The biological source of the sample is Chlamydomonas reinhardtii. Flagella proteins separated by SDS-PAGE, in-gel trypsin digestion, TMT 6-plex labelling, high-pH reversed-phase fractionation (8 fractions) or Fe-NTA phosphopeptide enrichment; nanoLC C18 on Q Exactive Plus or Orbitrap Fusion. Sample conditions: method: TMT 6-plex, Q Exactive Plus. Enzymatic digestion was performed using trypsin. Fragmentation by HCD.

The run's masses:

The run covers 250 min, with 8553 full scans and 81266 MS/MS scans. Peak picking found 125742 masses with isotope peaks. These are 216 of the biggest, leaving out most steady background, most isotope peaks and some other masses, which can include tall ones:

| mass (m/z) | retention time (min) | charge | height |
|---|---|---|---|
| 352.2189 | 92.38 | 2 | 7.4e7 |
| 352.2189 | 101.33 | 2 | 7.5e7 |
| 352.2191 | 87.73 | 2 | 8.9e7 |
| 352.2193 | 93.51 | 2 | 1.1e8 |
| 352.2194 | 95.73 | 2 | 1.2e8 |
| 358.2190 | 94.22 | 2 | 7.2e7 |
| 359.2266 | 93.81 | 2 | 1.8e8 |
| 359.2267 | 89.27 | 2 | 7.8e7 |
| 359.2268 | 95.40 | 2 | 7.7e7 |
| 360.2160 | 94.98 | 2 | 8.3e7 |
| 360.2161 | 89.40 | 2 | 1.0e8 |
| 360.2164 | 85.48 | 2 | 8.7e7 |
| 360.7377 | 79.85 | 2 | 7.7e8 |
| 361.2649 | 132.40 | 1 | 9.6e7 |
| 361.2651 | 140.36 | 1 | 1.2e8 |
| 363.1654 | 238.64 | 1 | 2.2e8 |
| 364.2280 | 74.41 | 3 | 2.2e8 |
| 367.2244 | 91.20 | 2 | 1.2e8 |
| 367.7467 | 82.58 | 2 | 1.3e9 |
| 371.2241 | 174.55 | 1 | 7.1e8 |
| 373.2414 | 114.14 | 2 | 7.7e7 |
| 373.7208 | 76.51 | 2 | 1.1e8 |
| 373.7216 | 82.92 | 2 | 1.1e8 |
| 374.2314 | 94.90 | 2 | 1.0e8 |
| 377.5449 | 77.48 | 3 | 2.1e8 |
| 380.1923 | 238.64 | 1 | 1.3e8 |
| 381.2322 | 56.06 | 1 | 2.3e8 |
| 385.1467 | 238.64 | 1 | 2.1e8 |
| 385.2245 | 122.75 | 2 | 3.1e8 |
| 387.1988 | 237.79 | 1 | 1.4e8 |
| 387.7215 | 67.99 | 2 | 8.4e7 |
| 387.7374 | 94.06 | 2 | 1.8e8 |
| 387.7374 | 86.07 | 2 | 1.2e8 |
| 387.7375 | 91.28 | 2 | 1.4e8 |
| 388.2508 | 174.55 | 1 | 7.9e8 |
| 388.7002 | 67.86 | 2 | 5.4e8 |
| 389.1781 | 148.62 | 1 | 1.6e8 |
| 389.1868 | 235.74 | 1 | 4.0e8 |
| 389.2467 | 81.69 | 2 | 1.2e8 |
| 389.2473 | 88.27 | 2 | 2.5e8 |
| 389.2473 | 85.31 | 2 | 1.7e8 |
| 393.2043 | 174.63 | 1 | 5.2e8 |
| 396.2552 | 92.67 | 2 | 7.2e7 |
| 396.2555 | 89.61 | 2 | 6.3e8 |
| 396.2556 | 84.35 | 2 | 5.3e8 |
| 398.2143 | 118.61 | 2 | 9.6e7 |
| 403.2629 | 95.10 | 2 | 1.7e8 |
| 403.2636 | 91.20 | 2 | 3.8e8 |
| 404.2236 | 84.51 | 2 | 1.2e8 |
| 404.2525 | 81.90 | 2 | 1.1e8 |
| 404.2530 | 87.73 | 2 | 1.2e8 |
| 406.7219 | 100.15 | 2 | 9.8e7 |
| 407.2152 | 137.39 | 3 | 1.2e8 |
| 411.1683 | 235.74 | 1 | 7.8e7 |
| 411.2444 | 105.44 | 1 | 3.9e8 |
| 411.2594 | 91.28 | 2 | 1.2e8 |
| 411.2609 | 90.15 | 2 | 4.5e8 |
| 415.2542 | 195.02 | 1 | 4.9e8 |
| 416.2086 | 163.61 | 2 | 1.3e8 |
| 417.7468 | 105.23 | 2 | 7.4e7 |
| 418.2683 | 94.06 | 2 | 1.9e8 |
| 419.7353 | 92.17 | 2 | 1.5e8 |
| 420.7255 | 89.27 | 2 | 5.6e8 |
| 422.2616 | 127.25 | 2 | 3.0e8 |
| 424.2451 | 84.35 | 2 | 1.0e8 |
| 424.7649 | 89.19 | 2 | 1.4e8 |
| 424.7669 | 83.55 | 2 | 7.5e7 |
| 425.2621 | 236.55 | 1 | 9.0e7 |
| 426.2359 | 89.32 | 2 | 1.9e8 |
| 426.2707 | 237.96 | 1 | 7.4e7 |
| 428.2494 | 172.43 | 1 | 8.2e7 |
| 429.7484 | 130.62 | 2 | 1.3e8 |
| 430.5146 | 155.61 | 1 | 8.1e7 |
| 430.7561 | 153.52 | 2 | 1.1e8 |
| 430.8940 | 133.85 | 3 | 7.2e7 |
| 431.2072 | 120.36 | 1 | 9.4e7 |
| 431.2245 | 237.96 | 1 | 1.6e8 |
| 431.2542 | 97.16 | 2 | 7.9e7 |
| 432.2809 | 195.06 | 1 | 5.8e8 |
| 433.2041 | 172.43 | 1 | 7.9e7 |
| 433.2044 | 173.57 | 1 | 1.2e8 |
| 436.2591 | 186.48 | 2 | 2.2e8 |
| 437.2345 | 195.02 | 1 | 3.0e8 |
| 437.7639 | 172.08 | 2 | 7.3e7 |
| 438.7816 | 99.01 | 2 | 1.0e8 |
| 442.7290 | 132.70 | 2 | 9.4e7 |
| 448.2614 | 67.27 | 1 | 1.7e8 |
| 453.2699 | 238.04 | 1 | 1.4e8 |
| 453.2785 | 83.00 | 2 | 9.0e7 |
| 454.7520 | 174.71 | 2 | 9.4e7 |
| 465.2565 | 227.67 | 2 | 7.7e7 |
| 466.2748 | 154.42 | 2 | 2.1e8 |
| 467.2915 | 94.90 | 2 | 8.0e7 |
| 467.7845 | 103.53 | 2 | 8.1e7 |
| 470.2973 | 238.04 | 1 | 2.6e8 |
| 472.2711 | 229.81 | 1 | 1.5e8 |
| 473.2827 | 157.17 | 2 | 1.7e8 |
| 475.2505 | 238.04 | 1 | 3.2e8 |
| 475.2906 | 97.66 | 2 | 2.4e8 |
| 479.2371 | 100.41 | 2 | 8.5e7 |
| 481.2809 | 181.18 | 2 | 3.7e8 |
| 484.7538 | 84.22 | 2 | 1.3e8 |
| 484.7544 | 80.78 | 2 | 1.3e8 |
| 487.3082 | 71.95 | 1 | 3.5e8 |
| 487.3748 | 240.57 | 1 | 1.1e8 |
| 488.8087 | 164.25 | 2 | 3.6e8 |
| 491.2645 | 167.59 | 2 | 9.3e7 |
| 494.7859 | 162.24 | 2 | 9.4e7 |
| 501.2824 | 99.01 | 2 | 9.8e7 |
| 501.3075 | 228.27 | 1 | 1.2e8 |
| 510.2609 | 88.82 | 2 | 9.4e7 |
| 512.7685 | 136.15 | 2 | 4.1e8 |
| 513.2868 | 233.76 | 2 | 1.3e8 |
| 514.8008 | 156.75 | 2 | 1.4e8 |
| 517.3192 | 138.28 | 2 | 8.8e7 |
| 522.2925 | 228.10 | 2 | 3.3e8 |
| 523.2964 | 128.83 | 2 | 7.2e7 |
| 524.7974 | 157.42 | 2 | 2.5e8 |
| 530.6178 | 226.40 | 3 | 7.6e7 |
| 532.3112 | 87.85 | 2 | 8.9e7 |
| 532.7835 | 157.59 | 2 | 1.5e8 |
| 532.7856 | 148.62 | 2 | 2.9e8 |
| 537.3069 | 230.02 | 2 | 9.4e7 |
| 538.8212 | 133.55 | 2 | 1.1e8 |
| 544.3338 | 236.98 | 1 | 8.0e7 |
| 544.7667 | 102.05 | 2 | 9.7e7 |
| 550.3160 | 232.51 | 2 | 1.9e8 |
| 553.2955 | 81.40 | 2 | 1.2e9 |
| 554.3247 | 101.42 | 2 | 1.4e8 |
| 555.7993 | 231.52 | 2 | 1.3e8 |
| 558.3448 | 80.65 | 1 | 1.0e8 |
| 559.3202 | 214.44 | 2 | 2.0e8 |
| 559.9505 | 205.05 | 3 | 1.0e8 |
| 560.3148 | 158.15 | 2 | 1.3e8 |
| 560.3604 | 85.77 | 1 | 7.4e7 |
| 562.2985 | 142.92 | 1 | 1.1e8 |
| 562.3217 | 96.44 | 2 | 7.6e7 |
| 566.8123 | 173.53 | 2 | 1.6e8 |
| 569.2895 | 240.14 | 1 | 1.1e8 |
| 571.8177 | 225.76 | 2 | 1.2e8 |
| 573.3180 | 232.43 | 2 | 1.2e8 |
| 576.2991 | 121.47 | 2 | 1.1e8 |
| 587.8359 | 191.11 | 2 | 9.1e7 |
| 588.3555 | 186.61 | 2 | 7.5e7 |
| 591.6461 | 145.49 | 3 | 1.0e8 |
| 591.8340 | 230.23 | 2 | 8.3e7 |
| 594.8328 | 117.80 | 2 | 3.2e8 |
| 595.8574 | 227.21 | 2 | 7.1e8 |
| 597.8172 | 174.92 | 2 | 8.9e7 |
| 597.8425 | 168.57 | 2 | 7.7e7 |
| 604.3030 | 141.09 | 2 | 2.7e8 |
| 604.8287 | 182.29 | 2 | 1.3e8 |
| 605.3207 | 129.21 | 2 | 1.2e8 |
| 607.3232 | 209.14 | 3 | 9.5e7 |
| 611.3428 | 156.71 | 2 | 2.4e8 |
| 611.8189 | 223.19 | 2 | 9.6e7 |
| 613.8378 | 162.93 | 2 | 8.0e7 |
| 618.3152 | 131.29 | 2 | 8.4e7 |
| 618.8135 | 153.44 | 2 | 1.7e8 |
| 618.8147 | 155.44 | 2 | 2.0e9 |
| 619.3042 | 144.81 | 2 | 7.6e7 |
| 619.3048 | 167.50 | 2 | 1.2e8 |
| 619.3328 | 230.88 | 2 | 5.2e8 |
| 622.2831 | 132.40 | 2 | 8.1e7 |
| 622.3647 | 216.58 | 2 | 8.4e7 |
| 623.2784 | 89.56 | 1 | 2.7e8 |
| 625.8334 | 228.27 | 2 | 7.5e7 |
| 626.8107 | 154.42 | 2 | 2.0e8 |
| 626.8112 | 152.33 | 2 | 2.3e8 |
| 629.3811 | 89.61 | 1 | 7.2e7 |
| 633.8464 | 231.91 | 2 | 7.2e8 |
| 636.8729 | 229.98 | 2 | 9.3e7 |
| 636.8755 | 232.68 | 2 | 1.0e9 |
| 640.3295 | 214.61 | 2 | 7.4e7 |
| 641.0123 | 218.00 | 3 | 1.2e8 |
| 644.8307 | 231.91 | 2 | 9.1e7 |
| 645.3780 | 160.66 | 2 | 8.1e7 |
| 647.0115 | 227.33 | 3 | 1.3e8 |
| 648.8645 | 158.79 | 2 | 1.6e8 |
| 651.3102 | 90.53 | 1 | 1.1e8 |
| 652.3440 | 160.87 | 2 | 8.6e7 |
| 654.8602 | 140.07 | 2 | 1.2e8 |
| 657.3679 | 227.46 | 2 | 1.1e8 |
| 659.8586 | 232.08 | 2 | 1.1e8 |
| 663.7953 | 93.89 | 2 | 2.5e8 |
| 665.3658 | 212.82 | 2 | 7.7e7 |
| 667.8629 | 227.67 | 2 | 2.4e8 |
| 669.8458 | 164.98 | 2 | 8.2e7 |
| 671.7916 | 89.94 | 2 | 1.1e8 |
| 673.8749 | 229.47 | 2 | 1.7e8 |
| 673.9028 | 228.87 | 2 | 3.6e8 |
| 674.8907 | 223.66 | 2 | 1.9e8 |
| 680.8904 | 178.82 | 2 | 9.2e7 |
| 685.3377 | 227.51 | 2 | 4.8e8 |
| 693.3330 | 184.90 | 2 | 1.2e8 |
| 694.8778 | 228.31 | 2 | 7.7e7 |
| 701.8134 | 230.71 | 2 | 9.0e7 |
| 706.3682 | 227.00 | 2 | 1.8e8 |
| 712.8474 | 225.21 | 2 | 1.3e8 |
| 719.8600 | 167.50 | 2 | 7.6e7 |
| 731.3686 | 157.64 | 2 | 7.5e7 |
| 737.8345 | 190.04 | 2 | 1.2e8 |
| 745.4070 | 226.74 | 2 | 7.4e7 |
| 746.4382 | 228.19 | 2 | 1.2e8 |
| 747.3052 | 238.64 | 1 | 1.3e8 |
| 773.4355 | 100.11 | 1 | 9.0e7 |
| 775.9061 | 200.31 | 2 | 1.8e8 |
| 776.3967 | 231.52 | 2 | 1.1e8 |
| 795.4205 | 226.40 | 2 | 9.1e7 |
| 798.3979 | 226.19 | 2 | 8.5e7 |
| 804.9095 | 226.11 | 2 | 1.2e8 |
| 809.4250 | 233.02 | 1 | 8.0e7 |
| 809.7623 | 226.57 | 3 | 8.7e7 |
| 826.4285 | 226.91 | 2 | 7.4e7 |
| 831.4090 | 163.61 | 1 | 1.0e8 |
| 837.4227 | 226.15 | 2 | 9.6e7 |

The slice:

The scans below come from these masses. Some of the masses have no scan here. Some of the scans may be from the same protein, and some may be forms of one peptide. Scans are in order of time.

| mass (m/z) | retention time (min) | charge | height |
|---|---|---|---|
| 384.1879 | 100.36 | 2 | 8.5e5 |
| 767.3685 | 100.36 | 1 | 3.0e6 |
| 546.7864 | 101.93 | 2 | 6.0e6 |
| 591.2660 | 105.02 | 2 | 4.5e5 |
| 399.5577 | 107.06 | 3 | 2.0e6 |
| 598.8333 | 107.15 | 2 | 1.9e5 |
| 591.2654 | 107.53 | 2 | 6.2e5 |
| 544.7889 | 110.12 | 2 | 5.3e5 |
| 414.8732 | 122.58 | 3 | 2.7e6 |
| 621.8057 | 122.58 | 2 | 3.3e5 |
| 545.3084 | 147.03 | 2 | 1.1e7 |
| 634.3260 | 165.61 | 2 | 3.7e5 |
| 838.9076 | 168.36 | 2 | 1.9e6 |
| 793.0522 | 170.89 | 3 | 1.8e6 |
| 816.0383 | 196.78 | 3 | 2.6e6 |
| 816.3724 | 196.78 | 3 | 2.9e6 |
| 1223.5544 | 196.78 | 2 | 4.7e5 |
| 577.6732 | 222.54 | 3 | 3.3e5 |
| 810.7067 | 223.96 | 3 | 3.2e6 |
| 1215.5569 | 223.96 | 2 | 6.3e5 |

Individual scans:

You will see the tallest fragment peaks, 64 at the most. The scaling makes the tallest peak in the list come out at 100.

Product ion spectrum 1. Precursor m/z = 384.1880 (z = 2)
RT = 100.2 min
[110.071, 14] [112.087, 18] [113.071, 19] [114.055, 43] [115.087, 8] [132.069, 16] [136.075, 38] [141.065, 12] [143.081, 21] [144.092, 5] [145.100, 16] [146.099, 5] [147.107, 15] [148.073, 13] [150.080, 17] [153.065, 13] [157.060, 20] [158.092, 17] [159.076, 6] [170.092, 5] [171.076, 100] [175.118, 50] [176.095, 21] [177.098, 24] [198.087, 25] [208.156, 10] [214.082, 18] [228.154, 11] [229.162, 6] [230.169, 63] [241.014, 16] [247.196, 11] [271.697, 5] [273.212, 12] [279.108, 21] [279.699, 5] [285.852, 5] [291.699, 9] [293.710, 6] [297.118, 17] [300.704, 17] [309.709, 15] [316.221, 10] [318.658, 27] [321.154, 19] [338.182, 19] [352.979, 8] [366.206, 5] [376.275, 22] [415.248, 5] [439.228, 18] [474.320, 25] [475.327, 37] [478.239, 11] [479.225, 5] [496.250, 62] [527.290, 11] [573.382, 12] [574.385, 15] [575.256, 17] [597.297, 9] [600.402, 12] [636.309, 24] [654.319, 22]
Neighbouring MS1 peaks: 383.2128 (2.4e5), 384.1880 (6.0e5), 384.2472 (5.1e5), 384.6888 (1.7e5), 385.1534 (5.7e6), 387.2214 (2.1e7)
Interpreted peaks: 175.118 = y1, 338.182 = y2, 439.228 = y3, 496.250 = y4, 597.297 = y5, 654.319 = y6, 114.055 = b1, 171.076 = b2, 158.092 = y1-NH3, 321.154 = y2-NH3, 478.239 = y4-H2O, 479.225 = y4-NH3, 636.309 = y6-H2O, 318.658 = y6-H2O²⁺, 153.065 = b2-H2O, 143.081 = a2, 141.065 = int GT-H2O, 159.076 = int GT, 112.087 = imm. R-NH3, 136.075 = imm. Y
Best hit: [Acetyl]-AGTGTYR - 99%
Protein: Uncharacterized protein (CHLRE_17g724400v5, A8J6L0)

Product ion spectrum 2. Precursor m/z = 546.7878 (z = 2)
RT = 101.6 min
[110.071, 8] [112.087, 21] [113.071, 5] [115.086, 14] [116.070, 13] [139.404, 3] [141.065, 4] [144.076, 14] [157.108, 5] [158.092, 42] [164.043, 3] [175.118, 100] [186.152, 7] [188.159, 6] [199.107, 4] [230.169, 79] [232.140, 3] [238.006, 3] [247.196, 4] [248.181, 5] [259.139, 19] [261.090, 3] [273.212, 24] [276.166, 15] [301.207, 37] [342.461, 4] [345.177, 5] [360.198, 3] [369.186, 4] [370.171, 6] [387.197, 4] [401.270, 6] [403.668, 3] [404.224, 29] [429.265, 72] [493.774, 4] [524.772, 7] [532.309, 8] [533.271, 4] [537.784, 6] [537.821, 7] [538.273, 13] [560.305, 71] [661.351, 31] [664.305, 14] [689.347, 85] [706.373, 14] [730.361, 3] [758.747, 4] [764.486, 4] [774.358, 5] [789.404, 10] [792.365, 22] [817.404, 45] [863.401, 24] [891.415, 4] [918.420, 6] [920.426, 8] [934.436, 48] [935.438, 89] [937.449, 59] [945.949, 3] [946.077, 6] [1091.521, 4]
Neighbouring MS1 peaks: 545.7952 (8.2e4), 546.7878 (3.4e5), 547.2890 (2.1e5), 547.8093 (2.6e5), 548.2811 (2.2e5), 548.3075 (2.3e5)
Interpreted peaks: 175.118 = y1, 276.166 = y2, 404.224 = y3, 533.271 = y4, 664.305 = y5, 792.365 = y6, 301.207 = b1, 429.265 = b2, 560.305 = b3, 689.347 = b4, 817.404 = b5, 157.108 = y1-H2O, 158.092 = y1-NH3, 259.139 = y2-NH3, 387.197 = y3-NH3, 774.358 = y6-H2O, 273.212 = a1, 401.270 = a2, 532.309 = a3, 661.351 = a4, 537.784 = prec-H2O²⁺, 538.273 = prec-NH3²⁺, 261.090 = int ME, 112.087 = imm. R-NH3, 230.169 = cleaved tag
Best hit: [TMT6plex]-AQMEQTR - 99%
Protein: CCDC113/CCDC96 coiled-coil domain-containing protein (CHLRE_03g160050v5, A0A2K3DWC0)

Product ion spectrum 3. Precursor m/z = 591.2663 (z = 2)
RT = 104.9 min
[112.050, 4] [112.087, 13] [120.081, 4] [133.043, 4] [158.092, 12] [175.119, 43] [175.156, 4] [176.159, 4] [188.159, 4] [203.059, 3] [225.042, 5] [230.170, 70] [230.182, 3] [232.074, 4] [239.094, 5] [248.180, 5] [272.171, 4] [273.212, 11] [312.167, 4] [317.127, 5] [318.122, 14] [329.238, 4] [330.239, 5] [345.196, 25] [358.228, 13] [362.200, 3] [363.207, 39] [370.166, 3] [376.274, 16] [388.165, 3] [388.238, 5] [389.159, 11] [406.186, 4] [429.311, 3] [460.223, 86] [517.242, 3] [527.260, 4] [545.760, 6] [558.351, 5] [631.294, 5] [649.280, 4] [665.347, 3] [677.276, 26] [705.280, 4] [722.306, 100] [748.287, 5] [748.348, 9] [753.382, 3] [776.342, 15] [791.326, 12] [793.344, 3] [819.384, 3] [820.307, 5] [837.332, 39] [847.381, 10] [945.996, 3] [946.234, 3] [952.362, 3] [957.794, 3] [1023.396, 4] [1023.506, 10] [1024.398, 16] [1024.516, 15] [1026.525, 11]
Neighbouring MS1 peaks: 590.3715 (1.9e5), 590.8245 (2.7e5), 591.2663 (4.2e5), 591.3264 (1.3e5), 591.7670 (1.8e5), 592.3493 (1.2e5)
Interpreted peaks: 175.119 = y1, 406.186 = y3, 722.306 = y6, 837.332 = y7, 345.196 = b1, 460.223 = b2, 517.242 = b3, 677.276 = b4, 776.342 = b5, 847.381 = b6, 158.092 = y1-NH3, 318.122 = y2-NH3, 389.159 = y3-NH3, 705.280 = y6-NH3, 820.307 = y7-NH3, 649.280 = a4, 748.348 = a5, 819.384 = a6, 232.074 = int AC[Carbamidomethyl], 317.127 = int GC[Carbamidomethyl]V, 388.165 = int GC[Carbamidomethyl]VA, 112.087 = imm. R-NH3, 133.043 = imm. C(cam), 230.170 = cleaved tag
Best hit: [TMT6plex]-DDGC[Carbamidomethyl]VAC[Carbamidomethyl]R - 99%
Protein: Uncharacterized protein (CHLRE_17g724400v5, A8J6L0)

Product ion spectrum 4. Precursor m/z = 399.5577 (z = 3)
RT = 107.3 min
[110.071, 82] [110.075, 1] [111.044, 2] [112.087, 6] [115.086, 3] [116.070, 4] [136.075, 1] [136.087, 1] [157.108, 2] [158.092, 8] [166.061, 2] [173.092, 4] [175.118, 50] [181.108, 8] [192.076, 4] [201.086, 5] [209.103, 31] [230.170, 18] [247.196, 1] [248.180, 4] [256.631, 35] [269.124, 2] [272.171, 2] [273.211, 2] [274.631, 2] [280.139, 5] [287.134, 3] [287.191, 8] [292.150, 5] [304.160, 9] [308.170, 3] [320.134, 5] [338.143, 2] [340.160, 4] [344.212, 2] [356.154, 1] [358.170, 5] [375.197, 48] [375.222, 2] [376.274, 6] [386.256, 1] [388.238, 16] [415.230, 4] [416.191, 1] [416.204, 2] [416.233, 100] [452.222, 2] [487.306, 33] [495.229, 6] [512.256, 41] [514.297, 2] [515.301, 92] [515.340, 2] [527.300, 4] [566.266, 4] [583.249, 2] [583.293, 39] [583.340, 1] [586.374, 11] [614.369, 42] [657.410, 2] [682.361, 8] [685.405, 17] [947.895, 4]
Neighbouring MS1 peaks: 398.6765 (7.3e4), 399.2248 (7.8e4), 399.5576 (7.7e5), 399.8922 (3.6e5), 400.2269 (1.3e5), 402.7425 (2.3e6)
Interpreted peaks: 175.118 = y1, 304.160 = y2, 375.197 = y3, 512.256 = y4, 256.631 = y4²⁺, 583.293 = y5, 292.150 = y5²⁺, 682.361 = y6, 287.191 = b1, 416.233 = b2, 515.301 = b3, 614.369 = b4, 685.405 = b5, 157.108 = y1-H2O, 158.092 = y1-NH3, 287.134 = y2-NH3, 358.170 = y3-NH3, 495.229 = y4-NH3, 566.266 = y5-NH3, 388.238 = a2, 487.306 = a3, 586.374 = a4, 657.410 = a5, 173.092 = int AE-CO, 181.108 = int AH-CO, 201.086 = int AE, 209.103 = int AH, 280.139 = int AHA, 308.170 = int VAH, 320.134 = int HAE-H2O, 338.143 = int HAE, 110.071 = imm. H, 112.087 = imm. R-NH3, 230.170 = cleaved tag
Best hit: [TMT6plex]-GEVVAHAER - 99%
Protein: YbaK/aminoacyl-tRNA synthetase-associated domain-containing protein (CHLRE_10g425950v5, A0A2K3D9I0)

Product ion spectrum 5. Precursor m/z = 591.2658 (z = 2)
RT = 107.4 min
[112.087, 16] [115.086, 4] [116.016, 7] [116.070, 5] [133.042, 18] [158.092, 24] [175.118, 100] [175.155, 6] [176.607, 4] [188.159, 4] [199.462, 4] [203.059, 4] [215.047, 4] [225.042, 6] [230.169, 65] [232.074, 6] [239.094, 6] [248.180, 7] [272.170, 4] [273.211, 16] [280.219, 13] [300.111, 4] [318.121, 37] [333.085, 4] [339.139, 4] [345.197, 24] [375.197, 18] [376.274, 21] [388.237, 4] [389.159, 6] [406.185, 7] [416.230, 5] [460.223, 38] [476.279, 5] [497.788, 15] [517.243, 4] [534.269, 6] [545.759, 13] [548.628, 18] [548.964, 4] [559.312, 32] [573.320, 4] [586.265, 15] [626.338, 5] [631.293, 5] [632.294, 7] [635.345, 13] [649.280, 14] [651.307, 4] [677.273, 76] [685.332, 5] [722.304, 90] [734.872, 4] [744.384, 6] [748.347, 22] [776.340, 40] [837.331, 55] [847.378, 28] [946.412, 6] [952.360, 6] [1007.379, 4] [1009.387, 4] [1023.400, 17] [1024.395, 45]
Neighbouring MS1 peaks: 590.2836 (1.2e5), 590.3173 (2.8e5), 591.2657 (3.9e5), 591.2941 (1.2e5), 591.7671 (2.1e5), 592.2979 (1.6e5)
Same precursor as scan 3, but 2 min later. The peaks in common include scan 3's b3, b4, b5, b6, y1, y3, y6 and y7.
Interpreted peaks: 175.118 = y1, 406.185 = y3, 722.304 = y6, 837.331 = y7, 345.197 = b1, 460.223 = b2, 517.243 = b3, 677.273 = b4, 776.340 = b5, 847.378 = b6, 158.092 = y1-NH3, 318.121 = y2-NH3, 389.159 = y3-NH3, 649.280 = a4, 748.347 = a5, 232.074 = int AC[Carbamidomethyl], 333.085 = int DGC[Carbamidomethyl], 112.087 = imm. R-NH3, 133.042 = imm. C(cam), 230.169 = cleaved tag
Best hit: [TMT6plex]-DDGC[Carbamidomethyl]VAC[Carbamidomethyl]R - 99%
Protein: Uncharacterized protein (CHLRE_17g724400v5, A8J6L0)

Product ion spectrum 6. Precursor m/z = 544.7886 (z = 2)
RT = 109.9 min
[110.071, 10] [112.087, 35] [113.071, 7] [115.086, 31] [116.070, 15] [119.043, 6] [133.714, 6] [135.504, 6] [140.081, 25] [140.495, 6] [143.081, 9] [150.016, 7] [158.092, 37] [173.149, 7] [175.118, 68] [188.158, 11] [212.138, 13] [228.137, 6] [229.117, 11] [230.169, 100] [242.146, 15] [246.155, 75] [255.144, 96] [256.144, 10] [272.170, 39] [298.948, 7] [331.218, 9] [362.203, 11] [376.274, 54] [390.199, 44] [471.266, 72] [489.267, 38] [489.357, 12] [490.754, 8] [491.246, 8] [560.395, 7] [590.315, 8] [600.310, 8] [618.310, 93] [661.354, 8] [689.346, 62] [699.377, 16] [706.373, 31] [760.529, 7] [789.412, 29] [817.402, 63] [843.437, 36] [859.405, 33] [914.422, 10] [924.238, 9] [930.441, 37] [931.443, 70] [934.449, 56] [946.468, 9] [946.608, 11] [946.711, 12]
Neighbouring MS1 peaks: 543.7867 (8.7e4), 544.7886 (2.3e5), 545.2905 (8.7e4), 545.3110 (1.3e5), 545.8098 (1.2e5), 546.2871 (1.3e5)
Interpreted peaks: 175.118 = y1, 272.170 = y2, 471.266 = y4, 600.310 = y5, 699.377 = y6, 390.199 = b1, 489.267 = b2, 618.310 = b3, 689.346 = b4, 817.402 = b5, 158.092 = y1-NH3, 255.144 = y2-NH3, 362.203 = a1, 590.315 = a3, 661.354 = a4, 789.412 = a5, 229.117 = int VE, 112.087 = imm. R-NH3, 230.169 = cleaved tag
Best hit: [TMT6plex]-C[Carbamidomethyl]VEAQPR - 99%
Protein: Uncharacterized protein (CHLRE_12g511300v5, A0A2K3D2J5)

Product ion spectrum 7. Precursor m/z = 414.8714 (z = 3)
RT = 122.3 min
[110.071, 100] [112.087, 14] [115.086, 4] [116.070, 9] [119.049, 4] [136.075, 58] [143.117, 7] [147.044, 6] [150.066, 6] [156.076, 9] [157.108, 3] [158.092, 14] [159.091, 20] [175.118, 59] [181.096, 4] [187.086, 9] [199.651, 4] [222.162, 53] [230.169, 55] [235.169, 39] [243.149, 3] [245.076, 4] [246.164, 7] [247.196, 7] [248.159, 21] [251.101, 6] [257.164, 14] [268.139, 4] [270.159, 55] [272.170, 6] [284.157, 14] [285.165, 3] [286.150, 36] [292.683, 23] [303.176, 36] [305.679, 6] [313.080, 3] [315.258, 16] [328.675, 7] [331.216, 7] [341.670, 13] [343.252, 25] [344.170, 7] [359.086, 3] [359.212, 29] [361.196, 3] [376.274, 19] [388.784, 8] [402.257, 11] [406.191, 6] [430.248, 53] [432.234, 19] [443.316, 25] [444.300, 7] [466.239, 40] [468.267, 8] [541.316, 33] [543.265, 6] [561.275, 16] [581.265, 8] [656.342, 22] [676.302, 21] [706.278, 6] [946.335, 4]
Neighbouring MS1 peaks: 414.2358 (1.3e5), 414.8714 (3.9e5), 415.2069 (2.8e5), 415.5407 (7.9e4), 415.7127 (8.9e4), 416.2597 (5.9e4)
Interpreted peaks: 175.118 = y1, 361.196 = y2, 432.234 = y3, 561.275 = y4, 676.302 = y5, 359.212 = b1, 430.248 = b2, 284.157 = b3²⁺, 341.670 = b4²⁺, 406.191 = b5²⁺, 157.108 = y1-H2O, 158.092 = y1-NH3, 344.170 = y2-NH3, 543.265 = y4-H2O, 331.216 = a1, 402.257 = a2, 110.071 = imm. H, 112.087 = imm. R-NH3, 159.091 = imm. W, 230.169 = cleaved tag
Best hit: [TMT6plex]-EAHDEAWR - 90%
Protein: Uncharacterized protein (CHLRE_12g511300v5, A0A2K3D2J5)

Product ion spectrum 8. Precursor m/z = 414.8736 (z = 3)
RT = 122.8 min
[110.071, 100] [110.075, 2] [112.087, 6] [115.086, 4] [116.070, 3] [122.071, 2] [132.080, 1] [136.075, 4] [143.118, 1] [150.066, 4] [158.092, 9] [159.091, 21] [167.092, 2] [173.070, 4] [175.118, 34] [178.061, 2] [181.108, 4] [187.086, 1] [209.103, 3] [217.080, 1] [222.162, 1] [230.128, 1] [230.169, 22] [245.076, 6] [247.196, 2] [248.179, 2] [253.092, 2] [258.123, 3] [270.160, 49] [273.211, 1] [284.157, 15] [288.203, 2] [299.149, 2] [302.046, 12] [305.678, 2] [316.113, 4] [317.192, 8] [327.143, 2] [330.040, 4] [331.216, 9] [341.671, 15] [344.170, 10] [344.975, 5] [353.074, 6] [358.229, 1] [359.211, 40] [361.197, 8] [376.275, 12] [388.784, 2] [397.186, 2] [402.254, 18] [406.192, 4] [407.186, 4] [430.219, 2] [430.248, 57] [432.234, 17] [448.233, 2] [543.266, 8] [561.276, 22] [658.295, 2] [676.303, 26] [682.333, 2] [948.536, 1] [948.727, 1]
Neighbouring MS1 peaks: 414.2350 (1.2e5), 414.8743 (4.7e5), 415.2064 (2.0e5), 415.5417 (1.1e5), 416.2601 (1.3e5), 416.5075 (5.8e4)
The same precursor as scan 7. Shared peaks include scan 7's b3²⁺, b4²⁺, b5²⁺, y1, y2, y3, y4 and y5.
Interpreted peaks: 175.118 = y1, 361.197 = y2, 432.234 = y3, 561.276 = y4, 676.303 = y5, 407.186 = y6²⁺, 359.211 = b1, 430.248 = b2, 284.157 = b3²⁺, 682.333 = b4, 341.671 = b4²⁺, 406.192 = b5²⁺, 158.092 = y1-NH3, 344.170 = y2-NH3, 543.266 = y4-H2O, 658.295 = y5-H2O, 397.186 = b5-H2O²⁺, 331.216 = a1, 402.254 = a2, 181.108 = int AH-CO, 209.103 = int AH, 217.080 = int DE-CO, 230.128 = int AW-CO, 245.076 = int DE, 253.092 = int HD, 258.123 = int AW, 316.113 = int DEA, 110.071 = imm. H, 112.087 = imm. R-NH3, 159.091 = imm. W, 230.169 = cleaved tag
Best hit: [TMT6plex]-EAHDEAWR - 99%
Protein: Uncharacterized protein (CHLRE_12g511300v5, A0A2K3D2J5)

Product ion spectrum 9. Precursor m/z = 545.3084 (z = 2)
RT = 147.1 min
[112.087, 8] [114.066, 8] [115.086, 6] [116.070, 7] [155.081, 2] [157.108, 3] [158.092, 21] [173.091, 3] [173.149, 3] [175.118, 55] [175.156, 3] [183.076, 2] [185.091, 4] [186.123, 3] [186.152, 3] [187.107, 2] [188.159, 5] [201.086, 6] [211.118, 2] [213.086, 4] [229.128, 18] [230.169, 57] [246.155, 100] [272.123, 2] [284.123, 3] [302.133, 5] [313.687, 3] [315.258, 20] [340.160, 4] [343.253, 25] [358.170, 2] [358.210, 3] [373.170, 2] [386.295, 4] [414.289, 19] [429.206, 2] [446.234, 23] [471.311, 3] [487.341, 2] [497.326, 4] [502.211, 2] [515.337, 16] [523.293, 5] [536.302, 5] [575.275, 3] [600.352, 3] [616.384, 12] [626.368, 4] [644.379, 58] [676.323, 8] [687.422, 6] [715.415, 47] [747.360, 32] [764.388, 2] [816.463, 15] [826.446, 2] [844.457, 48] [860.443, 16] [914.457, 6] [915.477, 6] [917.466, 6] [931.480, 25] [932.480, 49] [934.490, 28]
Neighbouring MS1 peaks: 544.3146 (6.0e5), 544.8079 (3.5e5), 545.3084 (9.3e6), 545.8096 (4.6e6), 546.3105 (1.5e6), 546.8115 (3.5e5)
Interpreted peaks: 175.118 = y1, 246.155 = y2, 446.234 = y4, 575.275 = y5, 676.323 = y6, 747.360 = y7, 343.253 = b1, 414.289 = b2, 515.337 = b3, 644.379 = b4, 715.415 = b5, 844.457 = b6, 157.108 = y1-H2O, 158.092 = y1-NH3, 229.128 = y2-NH3, 358.170 = y3-NH3, 429.206 = y4-NH3, 497.326 = b3-H2O, 626.368 = b4-H2O, 826.446 = b6-H2O, 315.258 = a1, 386.295 = a2, 487.341 = a3, 616.384 = a4, 687.422 = a5, 816.463 = a6, 536.302 = prec-H2O²⁺, 155.081 = int AT-H2O, 173.091 = int AT, 183.076 = int EA-H2O, 201.086 = int EA, 272.123 = int AEA, 284.123 = int ATE-H2O, 302.133 = int ATE, 373.170 = int ATEA, 112.087 = imm. R-NH3, 230.169 = cleaved tag
Best hit: [TMT6plex]-LATEAEAR - 99%
Protein: Uncharacterized protein (CHLRE_12g511300v5, A0A2K3D2J5)

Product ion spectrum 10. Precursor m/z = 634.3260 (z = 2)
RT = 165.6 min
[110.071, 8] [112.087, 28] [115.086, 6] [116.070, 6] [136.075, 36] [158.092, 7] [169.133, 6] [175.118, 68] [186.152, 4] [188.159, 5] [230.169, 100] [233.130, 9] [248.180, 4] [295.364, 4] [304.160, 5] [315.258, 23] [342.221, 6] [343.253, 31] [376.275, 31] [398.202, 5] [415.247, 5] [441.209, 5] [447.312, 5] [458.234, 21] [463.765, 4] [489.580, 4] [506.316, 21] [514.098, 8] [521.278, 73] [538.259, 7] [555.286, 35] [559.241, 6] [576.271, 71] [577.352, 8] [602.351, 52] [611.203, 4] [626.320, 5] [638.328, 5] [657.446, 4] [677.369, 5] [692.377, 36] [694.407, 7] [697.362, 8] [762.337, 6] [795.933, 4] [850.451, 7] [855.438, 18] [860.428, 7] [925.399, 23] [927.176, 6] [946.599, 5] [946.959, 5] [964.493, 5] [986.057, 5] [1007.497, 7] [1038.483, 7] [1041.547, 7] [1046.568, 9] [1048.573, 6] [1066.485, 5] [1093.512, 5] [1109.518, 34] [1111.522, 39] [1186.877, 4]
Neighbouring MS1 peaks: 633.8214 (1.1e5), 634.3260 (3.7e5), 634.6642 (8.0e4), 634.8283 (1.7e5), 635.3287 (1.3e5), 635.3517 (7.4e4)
Interpreted peaks: 175.118 = y1, 304.160 = y2, 576.271 = y5, 762.337 = y7, 925.399 = y8, 343.253 = b1, 506.316 = b2, 577.352 = b3, 692.377 = b4, 850.451 = b6, 964.493 = b7, 158.092 = y1-NH3, 559.241 = y5-NH3, 315.258 = a1, 112.087 = imm. R-NH3, 136.075 = imm. Y, 230.169 = cleaved tag
Best hit: [TMT6plex]-LYADTGNER - 99%
Protein: N-acetyltransferase domain-containing protein (CHLRE_11g475100v5, A0A2K3D8A5)

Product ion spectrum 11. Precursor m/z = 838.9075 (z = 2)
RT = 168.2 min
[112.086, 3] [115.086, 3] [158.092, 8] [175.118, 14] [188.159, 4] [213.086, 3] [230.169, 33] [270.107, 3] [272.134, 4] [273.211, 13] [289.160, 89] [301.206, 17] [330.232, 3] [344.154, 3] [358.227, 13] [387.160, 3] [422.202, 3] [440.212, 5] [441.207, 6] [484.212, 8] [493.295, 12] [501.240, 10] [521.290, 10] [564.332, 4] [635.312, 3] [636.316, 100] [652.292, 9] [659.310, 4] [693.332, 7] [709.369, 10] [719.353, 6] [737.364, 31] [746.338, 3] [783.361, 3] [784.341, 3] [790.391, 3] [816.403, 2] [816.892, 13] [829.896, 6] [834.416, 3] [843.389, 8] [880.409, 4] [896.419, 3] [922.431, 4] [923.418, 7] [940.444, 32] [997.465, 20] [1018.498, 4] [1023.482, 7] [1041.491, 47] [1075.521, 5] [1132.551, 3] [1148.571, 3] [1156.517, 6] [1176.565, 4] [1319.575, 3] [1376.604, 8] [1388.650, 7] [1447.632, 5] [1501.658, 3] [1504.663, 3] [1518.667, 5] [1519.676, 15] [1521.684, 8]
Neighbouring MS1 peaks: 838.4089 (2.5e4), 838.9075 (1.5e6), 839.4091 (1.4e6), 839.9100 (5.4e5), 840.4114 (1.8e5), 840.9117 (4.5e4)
Interpreted peaks: 175.118 = y1, 289.160 = y3, 501.240 = y5, 659.310 = y7, 746.338 = y8, 843.389 = y9, 422.202 = y9²⁺, 940.444 = y10, 1041.491 = y11, 1156.517 = y12, 1319.575 = y13, 1376.604 = y14, 301.206 = b1, 358.227 = b2, 521.290 = b3, 636.316 = b4, 737.364 = b5, 834.416 = b6, 1018.498 = b8, 1075.521 = b9, 1176.565 = b10, 1388.650 = b12, 158.092 = y1-NH3, 272.134 = y3-NH3, 387.160 = y4-NH3, 484.212 = y5-NH3, 922.431 = y10-H2O, 923.418 = y10-NH3, 1023.482 = y11-H2O, 719.353 = b5-H2O, 816.403 = b6-H2O, 273.211 = a1, 330.232 = a2, 493.295 = a3, 709.369 = a5, 1148.571 = a10, 829.896 = prec-H2O²⁺, 213.086 = int PD, 270.107 = int PDG, 440.212 = int PPSGT, 112.086 = imm. R-NH3, 230.169 = cleaved tag
Best hit: [TMT6plex]-AGYDTPPSGTPDGGR - 99%
Protein: CCDC113/CCDC96 coiled-coil domain-containing protein (CHLRE_03g160050v5, A0A2K3DWC0)

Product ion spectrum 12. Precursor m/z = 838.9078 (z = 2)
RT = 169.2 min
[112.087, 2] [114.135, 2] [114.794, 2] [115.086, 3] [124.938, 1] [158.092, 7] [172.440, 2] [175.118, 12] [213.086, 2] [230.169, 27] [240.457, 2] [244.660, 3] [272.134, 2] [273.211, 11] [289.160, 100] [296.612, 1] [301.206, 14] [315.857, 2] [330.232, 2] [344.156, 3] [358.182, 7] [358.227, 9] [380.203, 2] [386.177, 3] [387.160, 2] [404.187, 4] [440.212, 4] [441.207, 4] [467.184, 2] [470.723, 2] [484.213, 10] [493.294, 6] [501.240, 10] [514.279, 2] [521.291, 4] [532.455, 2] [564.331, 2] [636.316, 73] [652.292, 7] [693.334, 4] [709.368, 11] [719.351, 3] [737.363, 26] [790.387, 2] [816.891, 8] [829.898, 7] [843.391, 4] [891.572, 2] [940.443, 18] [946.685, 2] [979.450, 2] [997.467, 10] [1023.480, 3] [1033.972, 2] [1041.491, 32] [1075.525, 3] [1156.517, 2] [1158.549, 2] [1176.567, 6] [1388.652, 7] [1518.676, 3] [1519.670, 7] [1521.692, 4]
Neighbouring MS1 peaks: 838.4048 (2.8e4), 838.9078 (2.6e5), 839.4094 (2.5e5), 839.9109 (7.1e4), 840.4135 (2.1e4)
Same precursor as scan 11. Shared peaks include that scan's b12, y1, y3, y5, y9, y10, y11 and y12.
Interpreted peaks: 175.118 = y1, 289.160 = y3, 404.187 = y4, 501.240 = y5, 843.391 = y9, 940.443 = y10, 470.723 = y10²⁺, 1041.491 = y11, 1156.517 = y12, 301.206 = b1, 358.227 = b2, 521.291 = b3, 636.316 = b4, 737.363 = b5, 1075.525 = b9, 1176.567 = b10, 1388.652 = b12, 158.092 = y1-NH3, 272.134 = y3-NH3, 386.177 = y4-H2O, 387.160 = y4-NH3, 484.213 = y5-NH3, 1023.480 = y11-H2O, 719.351 = b5-H2O, 1158.549 = b10-H2O, 273.211 = a1, 330.232 = a2, 493.294 = a3, 709.368 = a5, 829.898 = prec-H2O²⁺, 213.086 = int PD, 440.212 = int PPSGT, 112.087 = imm. R-NH3, 230.169 = cleaved tag
Best hit: [TMT6plex]-AGYDTPPSGTPDGGR - 99%
Protein: CCDC113/CCDC96 coiled-coil domain-containing protein (CHLRE_03g160050v5, A0A2K3DWC0)

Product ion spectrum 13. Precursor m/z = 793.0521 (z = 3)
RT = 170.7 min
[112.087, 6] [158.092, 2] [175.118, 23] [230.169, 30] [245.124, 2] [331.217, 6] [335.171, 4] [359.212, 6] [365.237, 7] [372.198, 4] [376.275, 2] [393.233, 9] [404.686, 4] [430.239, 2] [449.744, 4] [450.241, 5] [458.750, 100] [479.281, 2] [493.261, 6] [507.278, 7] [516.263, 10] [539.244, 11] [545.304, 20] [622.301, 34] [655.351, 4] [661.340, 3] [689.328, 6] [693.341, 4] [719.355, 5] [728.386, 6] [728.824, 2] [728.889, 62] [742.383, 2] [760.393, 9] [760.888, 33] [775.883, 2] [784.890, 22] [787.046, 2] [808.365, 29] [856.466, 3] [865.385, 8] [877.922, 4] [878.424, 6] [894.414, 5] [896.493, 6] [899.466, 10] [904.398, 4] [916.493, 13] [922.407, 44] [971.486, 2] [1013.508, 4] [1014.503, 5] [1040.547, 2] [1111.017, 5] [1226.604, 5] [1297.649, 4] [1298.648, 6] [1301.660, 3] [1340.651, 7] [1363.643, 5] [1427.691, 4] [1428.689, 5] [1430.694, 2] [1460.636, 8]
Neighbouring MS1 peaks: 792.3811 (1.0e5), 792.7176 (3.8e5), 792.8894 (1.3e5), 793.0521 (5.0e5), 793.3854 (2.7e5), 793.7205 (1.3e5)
Interpreted peaks: 175.118 = y1, 545.304 = y5, 430.239 = y8²⁺, 916.493 = y9, 458.750 = y9²⁺, 516.263 = y10²⁺, 784.890 = y17²⁺, 877.922 = y19²⁺, 393.233 = b1, 507.278 = b2, 622.301 = b3, 693.341 = b4, 808.365 = b5, 865.385 = b6, 922.407 = b7, 1460.636 = b13, 158.092 = y1-NH3, 245.124 = y2-NH3, 899.466 = y9-NH3, 449.744 = y9-H2O²⁺, 450.241 = y9-NH3²⁺, 1013.508 = y10-H2O, 1340.651 = y14-NH3, 719.355 = y15-NH3²⁺, 775.883 = y17-H2O²⁺, 904.398 = b7-H2O, 365.237 = a1, 479.281 = a2, 894.414 = a7, 787.046 = prec-NH3³⁺, 372.198 = int GGTR, 539.244 = int PPGTAN[Deamidated], 112.087 = imm. R-NH3, 230.169 = cleaved tag, 878.424 = y19²⁺ isotope, 1014.503 = y10-H2O isotope
Best hit: [TMT6plex]-YNDADGGPPGTAN[Deamidated]GGTRPSVSR via the M+1 peak - 90%
Protein: Uncharacterized protein (CHLRE_12g511300v5, A0A2K3D2J5)

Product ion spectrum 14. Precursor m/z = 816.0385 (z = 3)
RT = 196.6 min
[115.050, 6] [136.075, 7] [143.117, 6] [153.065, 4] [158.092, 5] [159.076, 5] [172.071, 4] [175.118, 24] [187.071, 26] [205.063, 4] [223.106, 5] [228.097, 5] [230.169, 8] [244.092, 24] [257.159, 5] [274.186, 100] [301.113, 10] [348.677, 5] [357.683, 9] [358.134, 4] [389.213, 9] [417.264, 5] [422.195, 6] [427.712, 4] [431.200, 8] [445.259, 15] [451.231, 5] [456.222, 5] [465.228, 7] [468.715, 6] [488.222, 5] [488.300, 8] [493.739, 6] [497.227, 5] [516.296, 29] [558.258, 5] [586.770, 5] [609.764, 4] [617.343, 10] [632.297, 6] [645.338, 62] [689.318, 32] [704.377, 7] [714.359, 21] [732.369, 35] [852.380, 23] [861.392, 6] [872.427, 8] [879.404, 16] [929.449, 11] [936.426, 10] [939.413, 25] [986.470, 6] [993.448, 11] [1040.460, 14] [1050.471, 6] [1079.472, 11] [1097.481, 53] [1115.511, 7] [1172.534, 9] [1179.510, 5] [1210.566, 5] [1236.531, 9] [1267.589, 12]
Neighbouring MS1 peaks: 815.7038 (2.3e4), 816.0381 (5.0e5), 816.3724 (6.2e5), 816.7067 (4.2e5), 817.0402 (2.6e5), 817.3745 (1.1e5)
Interpreted peaks: 175.118 = y1, 274.186 = y2, 389.213 = y3, 632.297 = y5, 689.318 = y6, 852.380 = y7, 939.413 = y8, 1040.460 = y9, 1097.481 = y10, 1210.566 = y11, 1267.589 = y12, 445.259 = b3, 516.296 = b4, 645.338 = b5, 732.369 = b6, 879.404 = b7, 936.426 = b8, 993.448 = b9, 1050.471 = b10, 1179.510 = b11, 1236.531 = b12, 158.092 = y1-NH3, 257.159 = y2-NH3, 1079.472 = y10-H2O, 714.359 = b6-H2O, 861.392 = b7-H2O, 872.427 = b8-CH4SO, 929.449 = b9-CH4SO, 986.470 = b10-CH4SO, 1115.511 = b11-CH4SO, 1172.534 = b12-CH4SO, 417.264 = a3, 488.300 = a4, 617.343 = a5, 704.377 = a6, 115.050 = int GG, 159.076 = int GT, 172.071 = int GN, 187.071 = int GE, 205.063 = int M[Oxidation]G, 244.092 = int NE, 301.113 = int GNE, 136.075 = imm. Y, 230.169 = cleaved tag
Best hit: [TMT6plex]-GGTAESM[Oxidation]GGGEGLGTSYGNEDVR - 99%
Protein: CCDC113/CCDC96 coiled-coil domain-containing protein (CHLRE_03g160050v5, A0A2K3DWC0)

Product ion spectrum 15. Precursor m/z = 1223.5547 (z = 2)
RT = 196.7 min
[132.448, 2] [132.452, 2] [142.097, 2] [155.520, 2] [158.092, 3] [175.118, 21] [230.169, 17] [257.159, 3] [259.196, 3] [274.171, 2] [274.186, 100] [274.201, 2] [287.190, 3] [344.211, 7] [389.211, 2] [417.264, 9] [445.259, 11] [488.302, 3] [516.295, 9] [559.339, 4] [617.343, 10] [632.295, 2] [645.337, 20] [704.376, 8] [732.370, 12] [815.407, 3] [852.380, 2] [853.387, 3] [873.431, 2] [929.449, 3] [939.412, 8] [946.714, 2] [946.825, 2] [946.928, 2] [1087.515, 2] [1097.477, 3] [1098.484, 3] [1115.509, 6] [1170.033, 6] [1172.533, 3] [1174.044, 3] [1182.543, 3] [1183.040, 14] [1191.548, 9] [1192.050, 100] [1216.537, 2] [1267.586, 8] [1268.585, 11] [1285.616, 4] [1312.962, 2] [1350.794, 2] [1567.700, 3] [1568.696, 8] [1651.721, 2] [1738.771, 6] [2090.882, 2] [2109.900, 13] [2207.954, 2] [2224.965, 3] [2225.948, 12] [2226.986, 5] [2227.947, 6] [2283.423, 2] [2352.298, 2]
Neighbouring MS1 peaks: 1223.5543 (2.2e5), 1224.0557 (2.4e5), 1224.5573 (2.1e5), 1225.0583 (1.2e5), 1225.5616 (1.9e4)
The same neutral mass as scan 14, at another charge and at about the same time. Recurring here: scan 14's y1, y2, y3, y5, y7, y8, y10 and y12.
Interpreted peaks: 175.118 = y1, 274.186 = y2, 389.211 = y3, 632.295 = y5, 852.380 = y7, 939.412 = y8, 1097.477 = y10, 1267.586 = y12, 1567.700 = y16, 287.190 = b1, 344.211 = b2, 445.259 = b3, 516.295 = b4, 645.337 = b5, 732.370 = b6, 158.092 = y1-NH3, 257.159 = y2-NH3, 815.407 = b7-CH4SO, 929.449 = b9-CH4SO, 1115.509 = b11-CH4SO, 1172.533 = b12-CH4SO, 1285.616 = b13-CH4SO, 259.196 = a1, 417.264 = a3, 488.302 = a4, 617.343 = a5, 704.376 = a6, 1191.548 = prec-CH4SO²⁺, 230.169 = cleaved tag, 1098.484 = y10 isotope, 1268.585 = y12 isotope
Best hit: [TMT6plex]-GGTAESM[Oxidation]GGGEGLGTSYGNEDVR - 99%
Protein: CCDC113/CCDC96 coiled-coil domain-containing protein (CHLRE_03g160050v5, A0A2K3DWC0)

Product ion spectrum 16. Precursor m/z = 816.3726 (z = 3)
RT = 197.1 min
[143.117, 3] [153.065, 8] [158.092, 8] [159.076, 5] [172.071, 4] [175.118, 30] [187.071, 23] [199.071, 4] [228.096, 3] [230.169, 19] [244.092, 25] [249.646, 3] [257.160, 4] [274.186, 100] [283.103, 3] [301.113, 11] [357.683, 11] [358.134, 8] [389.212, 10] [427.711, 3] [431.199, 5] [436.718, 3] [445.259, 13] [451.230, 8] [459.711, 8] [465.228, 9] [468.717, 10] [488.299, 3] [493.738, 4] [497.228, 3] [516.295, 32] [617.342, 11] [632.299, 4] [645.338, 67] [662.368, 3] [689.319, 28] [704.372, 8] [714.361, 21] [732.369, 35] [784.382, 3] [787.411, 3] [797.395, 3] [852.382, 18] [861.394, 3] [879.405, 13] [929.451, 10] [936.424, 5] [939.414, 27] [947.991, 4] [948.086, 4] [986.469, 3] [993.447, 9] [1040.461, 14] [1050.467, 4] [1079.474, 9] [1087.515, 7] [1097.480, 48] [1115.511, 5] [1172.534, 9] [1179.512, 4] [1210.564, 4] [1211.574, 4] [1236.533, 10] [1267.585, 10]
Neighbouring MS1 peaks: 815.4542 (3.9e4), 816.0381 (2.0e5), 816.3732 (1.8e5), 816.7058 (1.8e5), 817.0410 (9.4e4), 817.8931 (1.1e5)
Interpreted peaks: 175.118 = y1, 274.186 = y2, 389.212 = y3, 632.299 = y5, 689.319 = y6, 852.382 = y7, 939.414 = y8, 1040.461 = y9, 1097.480 = y10, 1210.564 = y11, 1267.585 = y12, 445.259 = b3, 516.295 = b4, 645.338 = b5, 732.369 = b6, 879.405 = b7, 936.424 = b8, 993.447 = b9, 1050.467 = b10, 1179.512 = b11, 1236.533 = b12, 158.092 = y1-NH3, 257.160 = y2-NH3, 1079.474 = y10-H2O, 714.361 = b6-H2O, 861.394 = b7-H2O, 929.451 = b9-CH4SO, 986.469 = b10-CH4SO, 1115.511 = b11-CH4SO, 1172.534 = b12-CH4SO, 488.299 = a4, 617.342 = a5, 704.372 = a6, 159.076 = int GT, 172.071 = int GN, 187.071 = int GE, 244.092 = int NE, 283.103 = int GNE-H2O, 301.113 = int GNE, 230.169 = cleaved tag, 1211.574 = y11 isotope
Best hit: [TMT6plex]-GGTAESM[Oxidation]GGGEGLGTSYGNEDVR via the M+1 peak - 99%
Protein: CCDC113/CCDC96 coiled-coil domain-containing protein (CHLRE_03g160050v5, A0A2K3DWC0)

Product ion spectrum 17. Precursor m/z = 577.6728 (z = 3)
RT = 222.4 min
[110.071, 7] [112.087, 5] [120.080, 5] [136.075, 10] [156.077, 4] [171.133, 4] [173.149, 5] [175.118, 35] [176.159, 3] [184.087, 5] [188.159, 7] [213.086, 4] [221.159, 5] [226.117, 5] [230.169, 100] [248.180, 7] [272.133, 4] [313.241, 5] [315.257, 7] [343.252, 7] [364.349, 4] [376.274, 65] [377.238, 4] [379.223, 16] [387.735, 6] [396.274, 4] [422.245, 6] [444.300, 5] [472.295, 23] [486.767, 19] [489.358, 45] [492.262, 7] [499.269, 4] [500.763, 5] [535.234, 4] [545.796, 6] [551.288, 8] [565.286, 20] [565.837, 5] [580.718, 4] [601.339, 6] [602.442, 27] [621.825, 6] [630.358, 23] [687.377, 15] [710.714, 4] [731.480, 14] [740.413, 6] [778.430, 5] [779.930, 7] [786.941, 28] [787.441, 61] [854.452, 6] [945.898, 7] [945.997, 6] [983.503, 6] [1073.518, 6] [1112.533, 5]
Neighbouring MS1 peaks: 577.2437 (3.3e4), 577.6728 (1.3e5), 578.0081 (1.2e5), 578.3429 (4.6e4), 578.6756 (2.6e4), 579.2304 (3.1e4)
Interpreted peaks: 376.274 = y1, 489.358 = y2, 602.442 = y3, 731.480 = y4, 565.837 = y7²⁺, 630.358 = y8²⁺, 343.252 = b1, 472.295 = b2, 601.339 = b3, 379.223 = b4²⁺, 500.763 = b6²⁺, 565.286 = b7²⁺, 621.825 = b8²⁺, 740.413 = b4-NH3, 854.452 = b5-NH3, 983.503 = b6-NH3, 1112.533 = b7-NH3, 315.257 = a1, 444.300 = a2, 112.087 = imm. R-NH3, 230.169 = cleaved tag
Best hit: [TMT6plex]-IEERNEELLK[TMT6plex] - 99%
Protein: CCDC113/CCDC96 coiled-coil domain-containing protein (CHLRE_03g160050v5, A0A2K3DWC0)

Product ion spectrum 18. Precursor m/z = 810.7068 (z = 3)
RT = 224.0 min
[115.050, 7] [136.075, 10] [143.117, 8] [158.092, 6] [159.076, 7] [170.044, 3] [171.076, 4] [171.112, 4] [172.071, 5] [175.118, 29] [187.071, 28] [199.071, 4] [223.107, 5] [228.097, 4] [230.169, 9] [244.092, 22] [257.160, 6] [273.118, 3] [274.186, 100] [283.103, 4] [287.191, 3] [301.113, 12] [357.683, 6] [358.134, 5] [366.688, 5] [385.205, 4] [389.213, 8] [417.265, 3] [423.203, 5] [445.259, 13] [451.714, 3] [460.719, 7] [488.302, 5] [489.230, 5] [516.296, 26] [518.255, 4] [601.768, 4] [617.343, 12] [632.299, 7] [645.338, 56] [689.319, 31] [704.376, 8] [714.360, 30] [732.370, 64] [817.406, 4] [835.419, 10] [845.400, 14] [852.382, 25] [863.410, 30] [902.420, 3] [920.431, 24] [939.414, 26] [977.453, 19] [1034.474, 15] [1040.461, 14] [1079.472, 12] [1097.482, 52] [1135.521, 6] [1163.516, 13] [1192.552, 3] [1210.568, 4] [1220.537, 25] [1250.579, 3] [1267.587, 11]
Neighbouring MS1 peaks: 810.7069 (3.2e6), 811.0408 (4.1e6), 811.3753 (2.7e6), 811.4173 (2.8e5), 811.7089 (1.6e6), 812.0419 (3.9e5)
Compared with scan 14, the neutral mass is about 16.00 Da lighter. Shared peaks include that scan's y5, y6, y7, y8, y9, y10, y11 and y12. Moved by the same mass: scan 14's b7 to 863.410, b8 to 920.431, b9 to 977.453, b10 to 1034.474, b11 to 1163.516.
Interpreted peaks: 175.118 = y1, 274.186 = y2, 389.213 = y3, 518.255 = y4, 632.299 = y5, 689.319 = y6, 852.382 = y7, 939.414 = y8, 1040.461 = y9, 1097.482 = y10, 1210.568 = y11, 1267.587 = y12, 287.191 = b1, 445.259 = b3, 516.296 = b4, 645.338 = b5, 732.370 = b6, 863.410 = b7, 920.431 = b8, 977.453 = b9, 1034.474 = b10, 1163.516 = b11, 1220.537 = b12, 158.092 = y1-NH3, 257.160 = y2-NH3, 1079.472 = y10-H2O, 1192.552 = y11-H2O, 714.360 = b6-H2O, 845.400 = b7-H2O, 902.420 = b8-H2O, 417.265 = a3, 488.302 = a4, 617.343 = a5, 704.376 = a6, 835.419 = a7, 1135.521 = a11, 115.050 = int GG, 143.117 = int GL-CO, 159.076 = int GT, 171.112 = int GL, 172.071 = int GN, 187.071 = int GE, 244.092 = int NE, 283.103 = int GNE-H2O, 301.113 = int GNE, 136.075 = imm. Y, 230.169 = cleaved tag
Best hit: [TMT6plex]-GGTAESMGGGEGLGTSYGNEDVR - 99%
Protein: CCDC113/CCDC96 coiled-coil domain-containing protein (CHLRE_03g160050v5, A0A2K3DWC0)

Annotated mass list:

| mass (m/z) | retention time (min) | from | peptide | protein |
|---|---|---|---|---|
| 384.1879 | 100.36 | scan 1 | [Acetyl]-AGTGTYR | Uncharacterized protein (A8J6L0) |
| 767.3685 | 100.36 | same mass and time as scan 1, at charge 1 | [Acetyl]-AGTGTYR | Uncharacterized protein (A8J6L0) |
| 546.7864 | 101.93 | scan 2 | [TMT6plex]-AQMEQTR | CCDC113/CCDC96 coiled-coil domain-containing protein (A0A2K3DWC0) |
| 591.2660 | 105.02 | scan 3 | [TMT6plex]-DDGC[Carbamidomethyl]VAC[Carbamidomethyl]R | Uncharacterized protein (A8J6L0) |
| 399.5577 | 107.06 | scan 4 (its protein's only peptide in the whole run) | [TMT6plex]-GEVVAHAER | YbaK/aminoacyl-tRNA synthetase-associated domain-containing protein (A0A2K3D9I0) (rests on one peptide) |
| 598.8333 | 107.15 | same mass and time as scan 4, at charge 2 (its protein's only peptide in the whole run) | [TMT6plex]-GEVVAHAER | YbaK/aminoacyl-tRNA synthetase-associated domain-containing protein (A0A2K3D9I0) (rests on one peptide) |
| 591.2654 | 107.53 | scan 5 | [TMT6plex]-DDGC[Carbamidomethyl]VAC[Carbamidomethyl]R | Uncharacterized protein (A8J6L0) |
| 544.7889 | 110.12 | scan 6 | [TMT6plex]-C[Carbamidomethyl]VEAQPR | Uncharacterized protein (A0A2K3D2J5) |
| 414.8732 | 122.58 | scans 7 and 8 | [TMT6plex]-EAHDEAWR | Uncharacterized protein (A0A2K3D2J5) |
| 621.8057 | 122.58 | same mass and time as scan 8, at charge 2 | [TMT6plex]-EAHDEAWR | Uncharacterized protein (A0A2K3D2J5) |
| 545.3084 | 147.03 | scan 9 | [TMT6plex]-LATEAEAR | Uncharacterized protein (A0A2K3D2J5) |
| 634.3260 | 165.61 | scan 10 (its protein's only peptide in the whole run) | [TMT6plex]-LYADTGNER | N-acetyltransferase domain-containing protein (A0A2K3D8A5) (rests on one peptide) |
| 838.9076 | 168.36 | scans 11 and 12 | [TMT6plex]-AGYDTPPSGTPDGGR | CCDC113/CCDC96 coiled-coil domain-containing protein (A0A2K3DWC0) |
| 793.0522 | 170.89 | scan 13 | [TMT6plex]-YNDADGGPPGTAN[Deamidated]GGTRPSVSR via the M+1 peak | Uncharacterized protein (A0A2K3D2J5) |
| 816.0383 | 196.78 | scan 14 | [TMT6plex]-GGTAESM[Oxidation]GGGEGLGTSYGNEDVR | CCDC113/CCDC96 coiled-coil domain-containing protein (A0A2K3DWC0) |
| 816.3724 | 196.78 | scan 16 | [TMT6plex]-GGTAESM[Oxidation]GGGEGLGTSYGNEDVR via the M+1 peak | CCDC113/CCDC96 coiled-coil domain-containing protein (A0A2K3DWC0) |
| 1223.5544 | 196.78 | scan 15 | [TMT6plex]-GGTAESM[Oxidation]GGGEGLGTSYGNEDVR | CCDC113/CCDC96 coiled-coil domain-containing protein (A0A2K3DWC0) |
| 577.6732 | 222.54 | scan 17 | [TMT6plex]-IEERNEELLK[TMT6plex] | CCDC113/CCDC96 coiled-coil domain-containing protein (A0A2K3DWC0) |
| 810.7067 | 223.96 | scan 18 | [TMT6plex]-GGTAESMGGGEGLGTSYGNEDVR | CCDC113/CCDC96 coiled-coil domain-containing protein (A0A2K3DWC0) |
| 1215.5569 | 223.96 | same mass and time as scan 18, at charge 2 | [TMT6plex]-GGTAESMGGGEGLGTSYGNEDVR | CCDC113/CCDC96 coiled-coil domain-containing protein (A0A2K3DWC0) |

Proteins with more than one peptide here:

- Scans 1, 3 and 5: 2 peptides of Uncharacterized protein (CHLRE_17g724400v5, A8J6L0). These scans cover residues 2-8 and 22-29 of its 286 residues.
- Scans 2, 11, 12, 14, 15, 16, 17 and 18: 4 peptides of CCDC113/CCDC96 coiled-coil domain-containing protein (CHLRE_03g160050v5, A0A2K3DWC0). These scans cover residues 19-56, 159-165 and 340-349 of its 490 residues.
- Scans 6, 7, 8, 9 and 13: 4 peptides of Uncharacterized protein (CHLRE_12g511300v5, A0A2K3D2J5). These scans cover residues 113-119, 335-342, 354-361 and 418-439 of its 486 residues.